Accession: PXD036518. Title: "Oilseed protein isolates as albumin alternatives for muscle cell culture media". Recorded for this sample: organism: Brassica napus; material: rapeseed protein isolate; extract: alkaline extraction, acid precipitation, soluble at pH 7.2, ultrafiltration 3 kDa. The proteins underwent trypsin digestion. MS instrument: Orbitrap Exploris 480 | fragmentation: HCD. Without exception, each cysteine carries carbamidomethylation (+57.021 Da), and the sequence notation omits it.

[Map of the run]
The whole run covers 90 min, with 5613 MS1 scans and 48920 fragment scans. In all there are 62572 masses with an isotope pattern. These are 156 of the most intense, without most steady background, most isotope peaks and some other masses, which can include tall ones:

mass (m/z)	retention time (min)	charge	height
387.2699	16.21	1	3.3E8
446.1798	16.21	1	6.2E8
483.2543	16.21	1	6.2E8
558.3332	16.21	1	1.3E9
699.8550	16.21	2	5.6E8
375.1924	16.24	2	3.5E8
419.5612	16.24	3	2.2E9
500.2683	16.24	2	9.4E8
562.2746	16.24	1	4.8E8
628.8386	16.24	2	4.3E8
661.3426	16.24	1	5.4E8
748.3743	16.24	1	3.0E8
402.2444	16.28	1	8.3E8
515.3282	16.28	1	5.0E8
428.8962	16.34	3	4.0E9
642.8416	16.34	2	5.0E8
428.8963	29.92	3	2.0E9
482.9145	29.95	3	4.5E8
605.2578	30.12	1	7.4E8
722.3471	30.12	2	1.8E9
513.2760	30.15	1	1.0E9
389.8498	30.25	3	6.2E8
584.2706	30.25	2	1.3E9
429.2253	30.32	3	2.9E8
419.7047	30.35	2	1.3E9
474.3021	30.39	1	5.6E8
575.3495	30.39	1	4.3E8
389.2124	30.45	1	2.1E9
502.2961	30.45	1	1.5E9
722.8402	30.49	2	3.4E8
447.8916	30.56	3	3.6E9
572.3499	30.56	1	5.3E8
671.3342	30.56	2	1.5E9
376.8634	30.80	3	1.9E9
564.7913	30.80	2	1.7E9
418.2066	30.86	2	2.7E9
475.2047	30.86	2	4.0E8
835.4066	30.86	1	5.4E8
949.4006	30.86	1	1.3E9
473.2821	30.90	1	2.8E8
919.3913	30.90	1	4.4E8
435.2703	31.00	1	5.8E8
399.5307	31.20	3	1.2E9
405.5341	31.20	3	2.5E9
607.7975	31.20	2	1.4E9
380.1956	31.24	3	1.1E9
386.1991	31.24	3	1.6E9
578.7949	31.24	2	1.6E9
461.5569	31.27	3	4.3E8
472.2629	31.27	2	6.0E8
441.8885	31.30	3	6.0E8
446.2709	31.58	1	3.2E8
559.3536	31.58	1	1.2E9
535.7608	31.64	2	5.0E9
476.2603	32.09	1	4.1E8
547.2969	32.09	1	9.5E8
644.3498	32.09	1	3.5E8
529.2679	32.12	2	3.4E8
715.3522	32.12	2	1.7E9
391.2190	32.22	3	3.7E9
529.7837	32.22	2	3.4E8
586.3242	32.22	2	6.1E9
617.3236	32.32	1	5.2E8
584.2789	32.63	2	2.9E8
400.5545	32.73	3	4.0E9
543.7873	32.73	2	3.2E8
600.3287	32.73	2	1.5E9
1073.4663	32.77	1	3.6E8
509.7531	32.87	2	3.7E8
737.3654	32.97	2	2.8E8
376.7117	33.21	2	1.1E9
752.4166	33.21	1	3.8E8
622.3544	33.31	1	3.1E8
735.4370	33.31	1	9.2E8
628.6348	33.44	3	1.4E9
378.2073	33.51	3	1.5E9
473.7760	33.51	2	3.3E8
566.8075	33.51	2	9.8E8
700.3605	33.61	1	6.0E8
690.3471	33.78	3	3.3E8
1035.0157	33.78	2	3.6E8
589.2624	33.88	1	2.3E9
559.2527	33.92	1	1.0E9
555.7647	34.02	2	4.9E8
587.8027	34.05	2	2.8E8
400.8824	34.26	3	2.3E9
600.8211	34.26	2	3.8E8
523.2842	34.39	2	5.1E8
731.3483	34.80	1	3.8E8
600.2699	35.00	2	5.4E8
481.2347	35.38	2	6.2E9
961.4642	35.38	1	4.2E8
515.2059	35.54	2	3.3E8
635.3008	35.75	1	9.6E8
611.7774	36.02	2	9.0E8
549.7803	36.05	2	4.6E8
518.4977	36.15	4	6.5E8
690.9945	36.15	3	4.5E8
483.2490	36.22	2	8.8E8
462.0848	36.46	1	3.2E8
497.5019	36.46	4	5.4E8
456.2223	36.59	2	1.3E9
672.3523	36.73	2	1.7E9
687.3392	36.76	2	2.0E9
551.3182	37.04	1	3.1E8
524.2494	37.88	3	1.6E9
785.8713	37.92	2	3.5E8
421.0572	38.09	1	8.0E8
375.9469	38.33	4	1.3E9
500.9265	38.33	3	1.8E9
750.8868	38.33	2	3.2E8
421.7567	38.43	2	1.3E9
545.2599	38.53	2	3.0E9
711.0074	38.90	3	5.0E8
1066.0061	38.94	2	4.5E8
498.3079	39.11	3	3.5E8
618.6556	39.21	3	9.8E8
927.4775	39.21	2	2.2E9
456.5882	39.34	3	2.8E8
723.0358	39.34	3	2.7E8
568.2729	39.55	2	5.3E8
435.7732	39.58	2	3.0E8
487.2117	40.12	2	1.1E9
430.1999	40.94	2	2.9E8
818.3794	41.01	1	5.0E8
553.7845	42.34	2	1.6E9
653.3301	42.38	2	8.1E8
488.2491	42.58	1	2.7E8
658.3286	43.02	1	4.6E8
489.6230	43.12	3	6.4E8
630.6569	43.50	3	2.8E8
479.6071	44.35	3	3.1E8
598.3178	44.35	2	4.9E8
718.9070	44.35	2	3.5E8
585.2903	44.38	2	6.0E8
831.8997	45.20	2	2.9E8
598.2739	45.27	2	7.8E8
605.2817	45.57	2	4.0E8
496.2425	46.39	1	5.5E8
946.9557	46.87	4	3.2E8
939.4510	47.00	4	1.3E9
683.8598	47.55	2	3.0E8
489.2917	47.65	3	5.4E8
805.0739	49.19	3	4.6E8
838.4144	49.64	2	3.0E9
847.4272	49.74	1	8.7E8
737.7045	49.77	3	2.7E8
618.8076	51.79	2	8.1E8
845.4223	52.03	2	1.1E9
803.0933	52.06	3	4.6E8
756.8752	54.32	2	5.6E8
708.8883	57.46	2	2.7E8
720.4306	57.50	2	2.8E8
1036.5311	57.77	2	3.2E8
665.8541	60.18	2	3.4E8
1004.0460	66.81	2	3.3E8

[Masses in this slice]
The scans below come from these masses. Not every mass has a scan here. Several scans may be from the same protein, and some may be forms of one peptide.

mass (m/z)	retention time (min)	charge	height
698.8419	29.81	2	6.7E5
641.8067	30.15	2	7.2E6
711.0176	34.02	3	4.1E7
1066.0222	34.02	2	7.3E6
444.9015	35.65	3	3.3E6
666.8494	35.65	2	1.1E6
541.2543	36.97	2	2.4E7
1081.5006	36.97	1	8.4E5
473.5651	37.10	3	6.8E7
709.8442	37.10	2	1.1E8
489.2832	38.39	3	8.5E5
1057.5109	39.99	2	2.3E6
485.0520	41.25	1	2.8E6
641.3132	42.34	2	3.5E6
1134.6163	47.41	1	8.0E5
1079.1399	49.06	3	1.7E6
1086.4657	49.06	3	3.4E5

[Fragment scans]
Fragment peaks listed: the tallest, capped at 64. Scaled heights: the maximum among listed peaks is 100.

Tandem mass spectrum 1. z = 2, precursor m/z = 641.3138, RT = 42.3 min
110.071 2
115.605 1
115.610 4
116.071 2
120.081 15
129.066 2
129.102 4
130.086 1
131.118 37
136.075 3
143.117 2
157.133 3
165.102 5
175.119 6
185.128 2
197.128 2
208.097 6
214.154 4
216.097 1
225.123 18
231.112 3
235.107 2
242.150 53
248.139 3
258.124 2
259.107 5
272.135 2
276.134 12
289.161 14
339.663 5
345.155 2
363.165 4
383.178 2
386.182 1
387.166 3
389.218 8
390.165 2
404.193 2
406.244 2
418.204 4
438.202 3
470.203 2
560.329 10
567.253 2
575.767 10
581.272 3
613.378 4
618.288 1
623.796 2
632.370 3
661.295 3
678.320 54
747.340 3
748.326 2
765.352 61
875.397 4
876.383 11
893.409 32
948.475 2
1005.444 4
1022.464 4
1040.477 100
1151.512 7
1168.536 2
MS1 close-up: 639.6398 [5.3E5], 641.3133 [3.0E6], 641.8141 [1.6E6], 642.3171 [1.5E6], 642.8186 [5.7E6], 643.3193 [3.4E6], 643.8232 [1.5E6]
Best hit: LQFQSPYEGGR
Confidence in the match: 0.99
Matched peaks: immonium F 120.081 | immonium Y 136.075 | y1 175.119 | a2 214.154 | int. QS 216.097 | b2-NH3 225.123 | b2 242.150 | int. QF-CO 248.139 | y3-NH3 272.135 | int. QF 276.134 | y3 289.161 | y6++ 339.663 | int. FQS-H2O 345.155 | int. FQS 363.165 | y7++ 383.178 | b3 389.218 | int. PYE 390.165 | int. QFQ 404.193 | y4 418.204 | y8-H2O++ 438.202 | y10-H2O++ 575.767 | y5 581.272 | y6-NH3 661.295 | y6 678.320 | y7-H2O 747.340 | y7-NH3 748.326 | y7 765.352 | y8-H2O 875.397 | y8-NH3 876.383 | y8 893.409 | y9-H2O 1022.464 | y9 1040.477 | y10-NH3 1151.512 | y10 1168.536

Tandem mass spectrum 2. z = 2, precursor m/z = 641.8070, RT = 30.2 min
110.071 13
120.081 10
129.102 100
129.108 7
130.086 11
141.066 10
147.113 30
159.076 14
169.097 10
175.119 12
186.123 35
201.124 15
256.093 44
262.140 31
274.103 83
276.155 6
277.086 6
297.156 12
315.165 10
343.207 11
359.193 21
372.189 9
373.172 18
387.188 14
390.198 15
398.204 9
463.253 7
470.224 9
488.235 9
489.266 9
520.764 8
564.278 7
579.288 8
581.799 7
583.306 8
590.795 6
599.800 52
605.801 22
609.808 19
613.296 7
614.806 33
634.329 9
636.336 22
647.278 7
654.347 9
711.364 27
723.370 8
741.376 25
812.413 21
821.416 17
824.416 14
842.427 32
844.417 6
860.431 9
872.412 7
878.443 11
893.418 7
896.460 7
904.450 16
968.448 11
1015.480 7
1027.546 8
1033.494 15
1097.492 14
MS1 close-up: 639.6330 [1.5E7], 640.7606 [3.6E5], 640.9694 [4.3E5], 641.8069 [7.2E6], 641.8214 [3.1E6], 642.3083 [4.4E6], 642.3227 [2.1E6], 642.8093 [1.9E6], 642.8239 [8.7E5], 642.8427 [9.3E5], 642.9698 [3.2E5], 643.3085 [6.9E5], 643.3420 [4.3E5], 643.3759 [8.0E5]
Best hit: GKEM[Oxidation]GQFVQDK
Confidence in the match: 0.99
Matched peaks: immonium F 120.081 | y1-H2O 129.102 | y1-NH3 130.086 | y1 147.113 | b2-NH3 169.097 | b2 186.123 | y2 262.140 | b3-H2O 297.156 | b3 315.165 | y3-H2O 372.189 | y3-NH3 373.172 | y3 390.198 | b4-CH4SO 398.204 | y4 489.266 | p-CH4SO++ 609.808 | y10++ 613.296 | y5 636.336 | b6 647.278 | y7 821.416 | b8 893.418 | y8-CH4SO 904.450 | y8 968.448 | y9-CH4SO 1033.494 | y9 1097.492

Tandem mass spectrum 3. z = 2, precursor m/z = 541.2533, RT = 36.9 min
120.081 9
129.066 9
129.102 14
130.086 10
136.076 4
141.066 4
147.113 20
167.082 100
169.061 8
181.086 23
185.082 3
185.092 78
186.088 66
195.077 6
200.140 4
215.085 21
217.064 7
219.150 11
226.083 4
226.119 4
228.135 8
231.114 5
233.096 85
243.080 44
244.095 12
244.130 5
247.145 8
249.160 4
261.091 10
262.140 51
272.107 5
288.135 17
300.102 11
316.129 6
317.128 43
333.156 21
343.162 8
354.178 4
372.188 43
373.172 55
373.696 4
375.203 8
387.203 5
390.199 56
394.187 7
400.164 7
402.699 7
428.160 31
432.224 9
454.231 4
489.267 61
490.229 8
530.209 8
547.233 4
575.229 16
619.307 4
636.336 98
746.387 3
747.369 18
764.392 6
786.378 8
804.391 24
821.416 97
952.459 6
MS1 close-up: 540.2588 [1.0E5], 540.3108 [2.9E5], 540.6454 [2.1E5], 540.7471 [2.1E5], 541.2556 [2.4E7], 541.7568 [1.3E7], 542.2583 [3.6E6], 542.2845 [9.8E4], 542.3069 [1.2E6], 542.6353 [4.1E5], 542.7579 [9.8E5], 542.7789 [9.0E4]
Relative to scan 2, the neutral mass is about 201.11 Da lighter. Recurring here: scan 2's y1, y2, y3, y4, y5 and y7.
Best hit: EMGQFVQDK
Confidence in the match: 0.99
Matched peaks: immonium F 120.081 | y1-H2O 129.102 | y1-NH3 130.086 | y1 147.113 | int. GQ 186.088 | int. VQ-CO 200.140 | int. FV-CO 219.150 | int. VQ 228.135 | a2 233.096 | b2-H2O 243.080 | int. QD 244.095 | y2-H2O 244.130 | int. FV 247.145 | b2 261.091 | y2 262.140 | b3-H2O 300.102 | int. MGQ 317.128 | int. GQF 333.156 | int. VQD 343.162 | y3-H2O 372.188 | y3-NH3 373.172 | y6-H2O++ 373.696 | int. QFV 375.203 | y3 390.199 | y7-NH3++ 402.699 | b4-H2O 428.160 | int. GQFV 432.224 | y4 489.267 | int. FVQD 490.229 | b5-H2O 575.229 | y5-NH3 619.307 | y5 636.336 | y6-H2O 746.387 | y6-NH3 747.369 | y6 764.392 | y7-NH3 804.391 | y7 821.416 | y8 952.459

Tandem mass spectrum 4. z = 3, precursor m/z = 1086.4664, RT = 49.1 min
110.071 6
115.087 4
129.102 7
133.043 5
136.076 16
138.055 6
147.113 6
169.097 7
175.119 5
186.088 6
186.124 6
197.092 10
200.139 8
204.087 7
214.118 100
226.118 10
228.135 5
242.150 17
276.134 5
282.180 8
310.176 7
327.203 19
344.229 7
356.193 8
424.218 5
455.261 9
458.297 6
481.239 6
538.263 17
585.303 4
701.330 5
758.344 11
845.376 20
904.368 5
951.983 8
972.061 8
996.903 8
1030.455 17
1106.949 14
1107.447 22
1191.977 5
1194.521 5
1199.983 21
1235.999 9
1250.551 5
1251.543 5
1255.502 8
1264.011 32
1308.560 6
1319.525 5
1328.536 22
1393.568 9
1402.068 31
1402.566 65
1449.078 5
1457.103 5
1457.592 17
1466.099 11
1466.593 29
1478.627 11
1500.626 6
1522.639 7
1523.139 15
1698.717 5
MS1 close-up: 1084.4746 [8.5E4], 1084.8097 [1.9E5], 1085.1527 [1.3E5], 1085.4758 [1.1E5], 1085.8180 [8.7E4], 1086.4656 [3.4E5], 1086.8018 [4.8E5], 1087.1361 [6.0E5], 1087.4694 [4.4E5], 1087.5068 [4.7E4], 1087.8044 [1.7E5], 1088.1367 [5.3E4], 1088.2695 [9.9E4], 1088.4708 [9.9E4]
Best hit: no confident match

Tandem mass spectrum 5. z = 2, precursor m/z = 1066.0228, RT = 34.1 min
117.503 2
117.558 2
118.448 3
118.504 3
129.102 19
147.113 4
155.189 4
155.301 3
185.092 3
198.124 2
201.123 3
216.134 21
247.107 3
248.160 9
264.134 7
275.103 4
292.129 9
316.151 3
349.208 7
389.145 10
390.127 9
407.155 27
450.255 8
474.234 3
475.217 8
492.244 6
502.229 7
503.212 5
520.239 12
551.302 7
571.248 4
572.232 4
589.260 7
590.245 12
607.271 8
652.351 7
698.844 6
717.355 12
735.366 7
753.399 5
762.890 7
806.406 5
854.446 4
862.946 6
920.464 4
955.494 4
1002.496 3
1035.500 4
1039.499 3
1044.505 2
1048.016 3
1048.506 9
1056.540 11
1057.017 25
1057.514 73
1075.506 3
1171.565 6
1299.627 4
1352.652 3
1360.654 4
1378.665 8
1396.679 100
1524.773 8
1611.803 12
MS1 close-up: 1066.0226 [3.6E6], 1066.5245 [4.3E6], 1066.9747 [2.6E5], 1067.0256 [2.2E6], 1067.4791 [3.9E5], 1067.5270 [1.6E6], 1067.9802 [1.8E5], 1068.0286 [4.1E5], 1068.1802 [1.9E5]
Best hit: QYDISKPQDTTTTTTTTTK
Confidence in the match: 0.99
Matched peaks: y1-H2O 129.102 | y1 147.113 | int. SK-H2O 198.124 | int. IS 201.123 | int. SK 216.134 | y2 248.160 | a2 264.134 | b2-NH3 275.103 | b2 292.129 | int. DIS 316.151 | y3 349.208 | b3-H2O 389.145 | b3-NH3 390.127 | b3 407.155 | y4 450.255 | a4 492.244 | b4-H2O 502.229 | b4-NH3 503.212 | b4 520.239 | y5 551.302 | b5-H2O 589.260 | b5-NH3 590.245 | b5 607.271 | y6 652.351 | y13++ 698.844 | b6-H2O 717.355 | b6 735.366 | y7 753.399 | y14++ 762.890 | y15++ 806.406 | y8 854.446 | y16++ 862.946 | y17++ 920.464 | y9 955.494 | y10 1056.540 | p-H2O++ 1057.017 | p-NH3++ 1057.514 | b9 1075.506 | y11 1171.565 | y12 1299.627 | y13 1396.679 | y14 1524.773 | y15 1611.803

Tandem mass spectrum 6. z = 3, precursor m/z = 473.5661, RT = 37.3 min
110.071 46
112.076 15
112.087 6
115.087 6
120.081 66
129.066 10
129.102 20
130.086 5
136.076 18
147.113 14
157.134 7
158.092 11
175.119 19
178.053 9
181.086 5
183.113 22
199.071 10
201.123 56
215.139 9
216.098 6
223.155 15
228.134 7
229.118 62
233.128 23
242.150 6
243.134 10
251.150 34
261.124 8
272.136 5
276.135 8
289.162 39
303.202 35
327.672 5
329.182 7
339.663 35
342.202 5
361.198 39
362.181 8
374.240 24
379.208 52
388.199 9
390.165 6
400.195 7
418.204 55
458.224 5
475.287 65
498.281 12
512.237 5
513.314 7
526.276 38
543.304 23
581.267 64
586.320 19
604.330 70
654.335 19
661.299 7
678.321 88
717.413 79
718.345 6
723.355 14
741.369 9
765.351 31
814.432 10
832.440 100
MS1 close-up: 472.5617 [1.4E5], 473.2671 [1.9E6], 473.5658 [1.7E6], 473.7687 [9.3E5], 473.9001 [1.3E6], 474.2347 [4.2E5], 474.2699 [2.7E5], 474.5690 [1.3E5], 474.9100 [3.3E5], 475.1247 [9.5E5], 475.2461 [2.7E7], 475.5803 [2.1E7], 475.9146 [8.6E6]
Compared with scan 1, this peptide measures about 137.06 Da heavier. The peaks in common include scan 1's y1, y3, y4, y5, y6, y6++ and y7. Moved by the same mass: that scan's b2 to 379.208 (b3 here), b3 to 526.276 (b4 here).
Best hit: HLQFQSPYEGGR
Confidence in the match: 0.99
Matched peaks: immonium H 110.071 | immonium R-NH3 112.087 | immonium F 120.081 | immonium Y 136.076 | y1-NH3 158.092 | y1 175.119 | int. QS 216.098 | a2 223.155 | int. PY-CO 233.128 | int. LQ 242.150 | b2 251.150 | int. PY 261.124 | y3-NH3 272.136 | int. QF 276.135 | y3 289.162 | b5++ 327.672 | y6++ 339.663 | b3-H2O 361.198 | b3-NH3 362.181 | b3 379.208 | int. PYE 390.165 | y4-H2O 400.195 | y4 418.204 | a4 498.281 | b4 526.276 | y5 581.267 | b5 654.335 | y6-NH3 661.299 | y6 678.321 | b6-H2O 723.355 | b6 741.369 | y7 765.351

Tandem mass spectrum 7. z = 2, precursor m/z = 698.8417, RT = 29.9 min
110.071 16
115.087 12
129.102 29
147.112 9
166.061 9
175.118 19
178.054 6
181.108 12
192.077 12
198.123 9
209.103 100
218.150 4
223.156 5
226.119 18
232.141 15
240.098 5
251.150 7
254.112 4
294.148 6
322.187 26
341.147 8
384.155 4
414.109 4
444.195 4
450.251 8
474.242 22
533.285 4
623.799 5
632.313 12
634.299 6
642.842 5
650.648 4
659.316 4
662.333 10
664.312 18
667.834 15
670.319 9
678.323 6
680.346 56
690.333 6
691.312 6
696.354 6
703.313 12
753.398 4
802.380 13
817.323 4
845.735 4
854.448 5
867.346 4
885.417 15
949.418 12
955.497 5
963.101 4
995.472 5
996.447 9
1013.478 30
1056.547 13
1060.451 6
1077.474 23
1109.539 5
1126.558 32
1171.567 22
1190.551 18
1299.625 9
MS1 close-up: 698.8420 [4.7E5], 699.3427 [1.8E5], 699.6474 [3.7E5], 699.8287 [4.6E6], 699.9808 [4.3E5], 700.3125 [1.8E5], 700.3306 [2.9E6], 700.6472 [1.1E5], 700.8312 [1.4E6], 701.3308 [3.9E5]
Compared with scan 5, this peptide measures about 734.36 Da lighter. Shared peaks include scan 5's y1, y4, y7, y8, y9, y10, y11 and y12. Shifted by that mass: scan 5's b9 to 341.147 (b3 here).
Best hit: PQDTTTTTTTTTK
Confidence in the match: 0.90
Matched peaks: y1-H2O 129.102 | y1 147.112 | a2 198.123 | b2 226.119 | b3 341.147 | y4 450.251 | p-NH3++ 690.333 | y7 753.398 | y8 854.448 | y9 955.497 | y10 1056.547 | y11 1171.567 | y12 1299.625

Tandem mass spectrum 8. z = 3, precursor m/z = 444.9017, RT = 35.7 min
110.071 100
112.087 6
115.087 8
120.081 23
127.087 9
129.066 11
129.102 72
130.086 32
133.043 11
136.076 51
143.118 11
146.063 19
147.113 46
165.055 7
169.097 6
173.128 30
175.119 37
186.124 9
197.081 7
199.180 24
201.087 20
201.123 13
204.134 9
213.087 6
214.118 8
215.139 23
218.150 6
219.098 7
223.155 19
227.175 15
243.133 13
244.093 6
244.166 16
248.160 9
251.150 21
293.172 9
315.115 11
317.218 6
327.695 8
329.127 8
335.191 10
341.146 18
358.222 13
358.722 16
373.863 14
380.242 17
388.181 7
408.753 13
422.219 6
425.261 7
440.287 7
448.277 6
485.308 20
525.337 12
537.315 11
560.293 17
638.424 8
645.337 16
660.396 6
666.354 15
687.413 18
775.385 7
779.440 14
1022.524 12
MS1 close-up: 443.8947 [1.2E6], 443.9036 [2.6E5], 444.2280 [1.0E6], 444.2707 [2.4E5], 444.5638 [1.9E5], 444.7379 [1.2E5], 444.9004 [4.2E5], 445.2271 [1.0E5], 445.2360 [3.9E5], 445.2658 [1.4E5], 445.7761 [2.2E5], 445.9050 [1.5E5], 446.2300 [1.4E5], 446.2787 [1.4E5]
Best hit: GGVPDQLEYAKR
Confidence in the match: 0.99
Matched peaks: immonium R-NH3 112.087 | immonium Y 136.076 | y1 175.119 | a3 186.124 | b3 214.118 | y9+++ 373.863 | y4 537.315 | y9++ 560.293 | y5 666.354 | y6 779.440 | y8 1022.524

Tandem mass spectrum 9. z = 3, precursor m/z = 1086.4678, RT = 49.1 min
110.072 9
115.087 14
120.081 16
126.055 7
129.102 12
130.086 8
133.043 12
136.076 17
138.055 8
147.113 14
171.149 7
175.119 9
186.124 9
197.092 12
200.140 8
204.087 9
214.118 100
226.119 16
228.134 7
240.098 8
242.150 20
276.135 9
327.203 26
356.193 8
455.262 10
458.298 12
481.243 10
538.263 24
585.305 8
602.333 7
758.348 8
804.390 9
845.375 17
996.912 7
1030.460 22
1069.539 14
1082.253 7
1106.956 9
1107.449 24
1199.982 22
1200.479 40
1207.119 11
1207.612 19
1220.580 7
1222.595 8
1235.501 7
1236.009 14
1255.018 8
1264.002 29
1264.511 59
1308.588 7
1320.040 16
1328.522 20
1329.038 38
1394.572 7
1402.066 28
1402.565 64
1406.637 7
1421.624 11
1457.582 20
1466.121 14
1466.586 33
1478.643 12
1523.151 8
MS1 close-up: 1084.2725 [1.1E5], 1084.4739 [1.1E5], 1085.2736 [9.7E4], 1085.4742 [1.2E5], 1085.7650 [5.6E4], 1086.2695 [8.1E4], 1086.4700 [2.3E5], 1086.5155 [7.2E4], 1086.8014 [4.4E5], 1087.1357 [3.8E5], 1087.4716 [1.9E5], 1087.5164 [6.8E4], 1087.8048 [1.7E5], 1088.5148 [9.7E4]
Best hit: not identified

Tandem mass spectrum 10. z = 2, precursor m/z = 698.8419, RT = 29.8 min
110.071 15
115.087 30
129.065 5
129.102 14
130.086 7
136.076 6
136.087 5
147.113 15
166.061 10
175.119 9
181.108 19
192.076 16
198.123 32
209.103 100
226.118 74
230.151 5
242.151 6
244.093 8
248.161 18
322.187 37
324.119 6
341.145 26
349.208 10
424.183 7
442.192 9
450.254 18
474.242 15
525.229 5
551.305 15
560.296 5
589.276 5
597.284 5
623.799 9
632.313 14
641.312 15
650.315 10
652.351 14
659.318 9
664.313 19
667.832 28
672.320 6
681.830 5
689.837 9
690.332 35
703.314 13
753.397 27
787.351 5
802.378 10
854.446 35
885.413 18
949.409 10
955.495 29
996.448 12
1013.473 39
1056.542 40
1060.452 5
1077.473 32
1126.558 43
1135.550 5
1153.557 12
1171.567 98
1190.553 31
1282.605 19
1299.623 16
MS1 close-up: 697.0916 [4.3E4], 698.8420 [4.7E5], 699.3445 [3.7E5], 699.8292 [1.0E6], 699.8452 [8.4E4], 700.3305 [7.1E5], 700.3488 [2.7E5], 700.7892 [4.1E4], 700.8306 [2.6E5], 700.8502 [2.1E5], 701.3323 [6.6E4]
The same precursor as scan 7 and at about the same time. Shared peaks include scan 7's y1, y4, y7, y8, y9, y10, y11 and y12.
Best hit: PQDTTTTTTTTTK
Confidence in the match: 0.99
Matched peaks: y1-H2O 129.102 | y1-NH3 130.086 | y1 147.113 | a2 198.123 | b2 226.118 | y2-H2O 230.151 | int. QD 244.093 | y2 248.161 | b3-NH3 324.119 | b3 341.145 | y3 349.208 | b4-H2O 424.183 | b4 442.192 | y4 450.254 | b5-H2O 525.229 | y5 551.305 | y12-H2O++ 641.312 | y12++ 650.315 | y6 652.351 | p-H2O++ 689.837 | p-NH3++ 690.332 | y7 753.397 | y8 854.446 | y9 955.495 | y10 1056.542 | y11-H2O 1153.557 | y11 1171.567 | y12-NH3 1282.605 | y12 1299.623

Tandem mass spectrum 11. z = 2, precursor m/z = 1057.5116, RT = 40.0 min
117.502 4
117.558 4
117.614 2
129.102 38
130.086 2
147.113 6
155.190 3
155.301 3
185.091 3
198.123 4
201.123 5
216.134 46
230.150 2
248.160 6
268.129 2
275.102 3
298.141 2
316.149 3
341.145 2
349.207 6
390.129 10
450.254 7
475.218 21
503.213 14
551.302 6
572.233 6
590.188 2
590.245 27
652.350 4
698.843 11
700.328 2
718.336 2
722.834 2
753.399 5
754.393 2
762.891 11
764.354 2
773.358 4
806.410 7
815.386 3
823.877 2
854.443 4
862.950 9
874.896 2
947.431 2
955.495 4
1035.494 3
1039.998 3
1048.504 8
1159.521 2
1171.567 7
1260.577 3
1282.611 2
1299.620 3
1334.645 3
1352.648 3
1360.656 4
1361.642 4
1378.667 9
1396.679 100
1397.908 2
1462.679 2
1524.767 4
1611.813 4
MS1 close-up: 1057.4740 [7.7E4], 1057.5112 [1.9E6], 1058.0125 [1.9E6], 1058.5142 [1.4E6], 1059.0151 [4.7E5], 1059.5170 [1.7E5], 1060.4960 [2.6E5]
Relative to scan 5, the neutral mass is about 17.02 Da lighter. Shared peaks include that scan's y12, y13, y13++, y14, y14++, y15, y15++ and y16++. Moved by the same mass: that scan's b2 to 275.102, b3 to 390.129, b4 to 503.213, b5 to 590.245, b6 to 718.336.
Best hit: [Gln->pyro-Glu]-QYDISKPQDTTTTTTTTTK
Confidence in the match: 0.99
Matched peaks: y1-H2O 129.102 | y1-NH3 130.086 | y1 147.113 | int. SK-H2O 198.123 | int. IS 201.123 | int. SK 216.134 | y2-H2O 230.150 | y2 248.160 | b2 275.102 | int. DIS-H2O 298.141 | int. DIS 316.149 | int. PQD 341.145 | y3 349.207 | b3 390.129 | y4 450.254 | a4 475.218 | b4 503.213 | y5 551.302 | b5-H2O 572.233 | b5 590.245 | y6 652.350 | y13++ 698.843 | b6-H2O 700.328 | b6 718.336 | b13-H2O++ 722.834 | y7 753.399 | y14++ 762.891 | b14-H2O++ 773.358 | y15++ 806.410 | b7 815.386 | b15-H2O++ 823.877 | y8 854.443 | y16++ 862.950 | b16-NH3++ 874.896 | y9 955.495 | p-H2O++ 1048.504 | b10 1159.521 | y11 1171.567 | b11 1260.577 | y12-NH3 1282.611 | y12 1299.620 | y13-H2O 1378.667 | y13 1396.679 | b13 1462.679 | y14 1524.767 | y15 1611.813

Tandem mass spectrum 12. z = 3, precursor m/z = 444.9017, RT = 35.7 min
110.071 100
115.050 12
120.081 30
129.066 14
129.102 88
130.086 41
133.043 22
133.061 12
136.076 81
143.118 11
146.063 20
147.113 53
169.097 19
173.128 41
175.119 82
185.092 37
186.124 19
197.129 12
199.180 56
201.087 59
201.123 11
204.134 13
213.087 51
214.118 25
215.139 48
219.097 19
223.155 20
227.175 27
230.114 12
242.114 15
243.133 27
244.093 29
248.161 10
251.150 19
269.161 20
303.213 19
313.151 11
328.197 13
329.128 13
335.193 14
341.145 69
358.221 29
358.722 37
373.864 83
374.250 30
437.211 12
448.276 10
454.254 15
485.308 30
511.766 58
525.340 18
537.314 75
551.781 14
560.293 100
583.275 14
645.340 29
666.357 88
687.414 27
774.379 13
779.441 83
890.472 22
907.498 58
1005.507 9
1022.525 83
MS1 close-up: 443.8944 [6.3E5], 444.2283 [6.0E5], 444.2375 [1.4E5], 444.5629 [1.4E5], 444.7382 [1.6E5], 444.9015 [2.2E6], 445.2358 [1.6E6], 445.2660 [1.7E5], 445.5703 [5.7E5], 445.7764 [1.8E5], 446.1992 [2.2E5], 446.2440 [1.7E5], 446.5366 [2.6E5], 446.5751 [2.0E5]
The same precursor as scan 8 and at about the same time. The peaks in common include scan 8's b3, y1, y4, y5, y6, y8, y9++ and y9+++.
Best hit: GGVPDQLEYAKR
Confidence in the match: 0.99
Matched peaks: b2 115.050 | immonium Y 136.076 | y1 175.119 | int. PD-CO 185.092 | a3 186.124 | int. VP 197.129 | int. PD 213.087 | b3 214.118 | int. LE-CO 215.139 | int. LE 243.133 | int. DQ 244.093 | y4++ 269.161 | y2 303.213 | int. PDQ 341.145 | y9+++ 373.864 | y3 374.250 | y7++ 454.254 | y8++ 511.766 | y4 537.314 | y9-NH3++ 551.781 | y9++ 560.293 | int. PDQLE 583.275 | y5 666.357 | y6 779.441 | y7-NH3 890.472 | y7 907.498 | y8-NH3 1005.507 | y8 1022.525

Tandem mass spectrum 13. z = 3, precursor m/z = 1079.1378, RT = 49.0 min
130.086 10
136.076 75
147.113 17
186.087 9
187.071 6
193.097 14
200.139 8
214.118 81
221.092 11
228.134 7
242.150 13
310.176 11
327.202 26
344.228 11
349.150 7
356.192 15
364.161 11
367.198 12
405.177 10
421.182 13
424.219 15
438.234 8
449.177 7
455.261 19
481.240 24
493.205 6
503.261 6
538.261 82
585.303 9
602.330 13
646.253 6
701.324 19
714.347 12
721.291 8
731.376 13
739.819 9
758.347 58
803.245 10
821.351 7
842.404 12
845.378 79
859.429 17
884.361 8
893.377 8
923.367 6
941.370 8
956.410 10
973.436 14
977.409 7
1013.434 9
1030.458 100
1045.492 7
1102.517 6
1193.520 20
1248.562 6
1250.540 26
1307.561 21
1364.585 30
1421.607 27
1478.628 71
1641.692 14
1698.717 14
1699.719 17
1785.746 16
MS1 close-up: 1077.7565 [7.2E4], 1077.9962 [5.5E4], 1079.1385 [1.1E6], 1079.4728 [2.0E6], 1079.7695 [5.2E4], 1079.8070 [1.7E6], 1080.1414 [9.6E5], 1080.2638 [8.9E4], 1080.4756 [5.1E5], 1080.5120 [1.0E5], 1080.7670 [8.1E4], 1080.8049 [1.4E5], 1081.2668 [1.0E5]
Best hit: VNIQFEGAGEGYGQSGYGGGGGYGQSGYGGGGYK
Confidence in the match: 0.99
Matched peaks: y1-NH3 130.086 | immonium Y 136.076 | y1 147.113 | int. GQ 186.087 | int. EG 187.071 | int. GY-CO 193.097 | int. NI-CO 200.139 | b2 214.118 | int. GY 221.092 | int. NI 228.134 | int. IQ 242.150 | y2 310.176 | b3 327.202 | int. YGQ 349.150 | int. NIQ 356.192 | y3 367.198 | int. QFE 405.177 | y4 424.219 | b4-NH3 438.234 | b4 455.261 | y5 481.240 | int. NIQF 503.261 | y6 538.261 | b5-NH3 585.303 | b5 602.330 | y7 701.324 | b6-NH3 714.347 | b6 731.376 | y17++ 739.819 | y8 758.347 | y18++ 821.351 | b8-NH3 842.404 | y9 845.378 | b8 859.429 | y20++ 893.377 | y10-NH3 956.410 | y10 973.436 | y22-NH3++ 977.409 | y11-NH3 1013.434 | y11 1030.458 | b10 1045.492 | b11 1102.517 | y12 1193.520 | b12-NH3 1248.562 | y13 1250.540 | y14 1307.561 | y15 1364.585 | y16 1421.607 | y17 1478.628 | y18 1641.692 | y19 1698.717 | y19 13C 1699.719 | y20 1785.746

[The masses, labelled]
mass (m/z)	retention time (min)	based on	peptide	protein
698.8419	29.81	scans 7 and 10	PQDTTTTTTTTTK	Oleosin (A0A816JS72)
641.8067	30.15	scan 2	GKEM[Oxidation]GQFVQDK	Oleosin (A0A816JS72)
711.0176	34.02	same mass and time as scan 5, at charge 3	QYDISKPQDTTTTTTTTTK	Oleosin (A0A816JS72)
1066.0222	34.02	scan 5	QYDISKPQDTTTTTTTTTK	Oleosin (A0A816JS72)
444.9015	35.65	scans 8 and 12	GGVPDQLEYAKR	Oleosin (A0A816JS72)
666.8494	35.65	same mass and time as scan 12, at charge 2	GGVPDQLEYAKR	Oleosin (A0A816JS72)
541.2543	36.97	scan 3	EMGQFVQDK	Oleosin (A0A816JS72)
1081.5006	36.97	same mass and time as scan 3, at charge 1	EMGQFVQDK	Oleosin (A0A816JS72)
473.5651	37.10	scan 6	HLQFQSPYEGGR	Oleosin (A0A816JS72)
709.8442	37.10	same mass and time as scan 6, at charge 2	HLQFQSPYEGGR	Oleosin (A0A816JS72)
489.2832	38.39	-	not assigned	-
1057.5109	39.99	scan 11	[Gln->pyro-Glu]-QYDISKPQDTTTTTTTTTK	Oleosin (A0A816JS72)
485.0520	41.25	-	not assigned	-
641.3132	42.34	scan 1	LQFQSPYEGGR	Oleosin (A0A816JS72)
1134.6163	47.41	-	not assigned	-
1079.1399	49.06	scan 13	VNIQFEGAGEGYGQSGYGGGGGYGQSGYGGGGYK	Oleosin (A0A816JS72)
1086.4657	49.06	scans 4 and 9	not assigned	-

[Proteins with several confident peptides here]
- Scans 1, 2, 3, 5, 6, 7, 8, 10, 11, 12 and 13: 8 peptides of Oleosin (DARMORV10_C04P47220.1, A0A816JS72). These scans cover residues 13-58, 191-202, 215-225 and 231-249 of its 258 residues.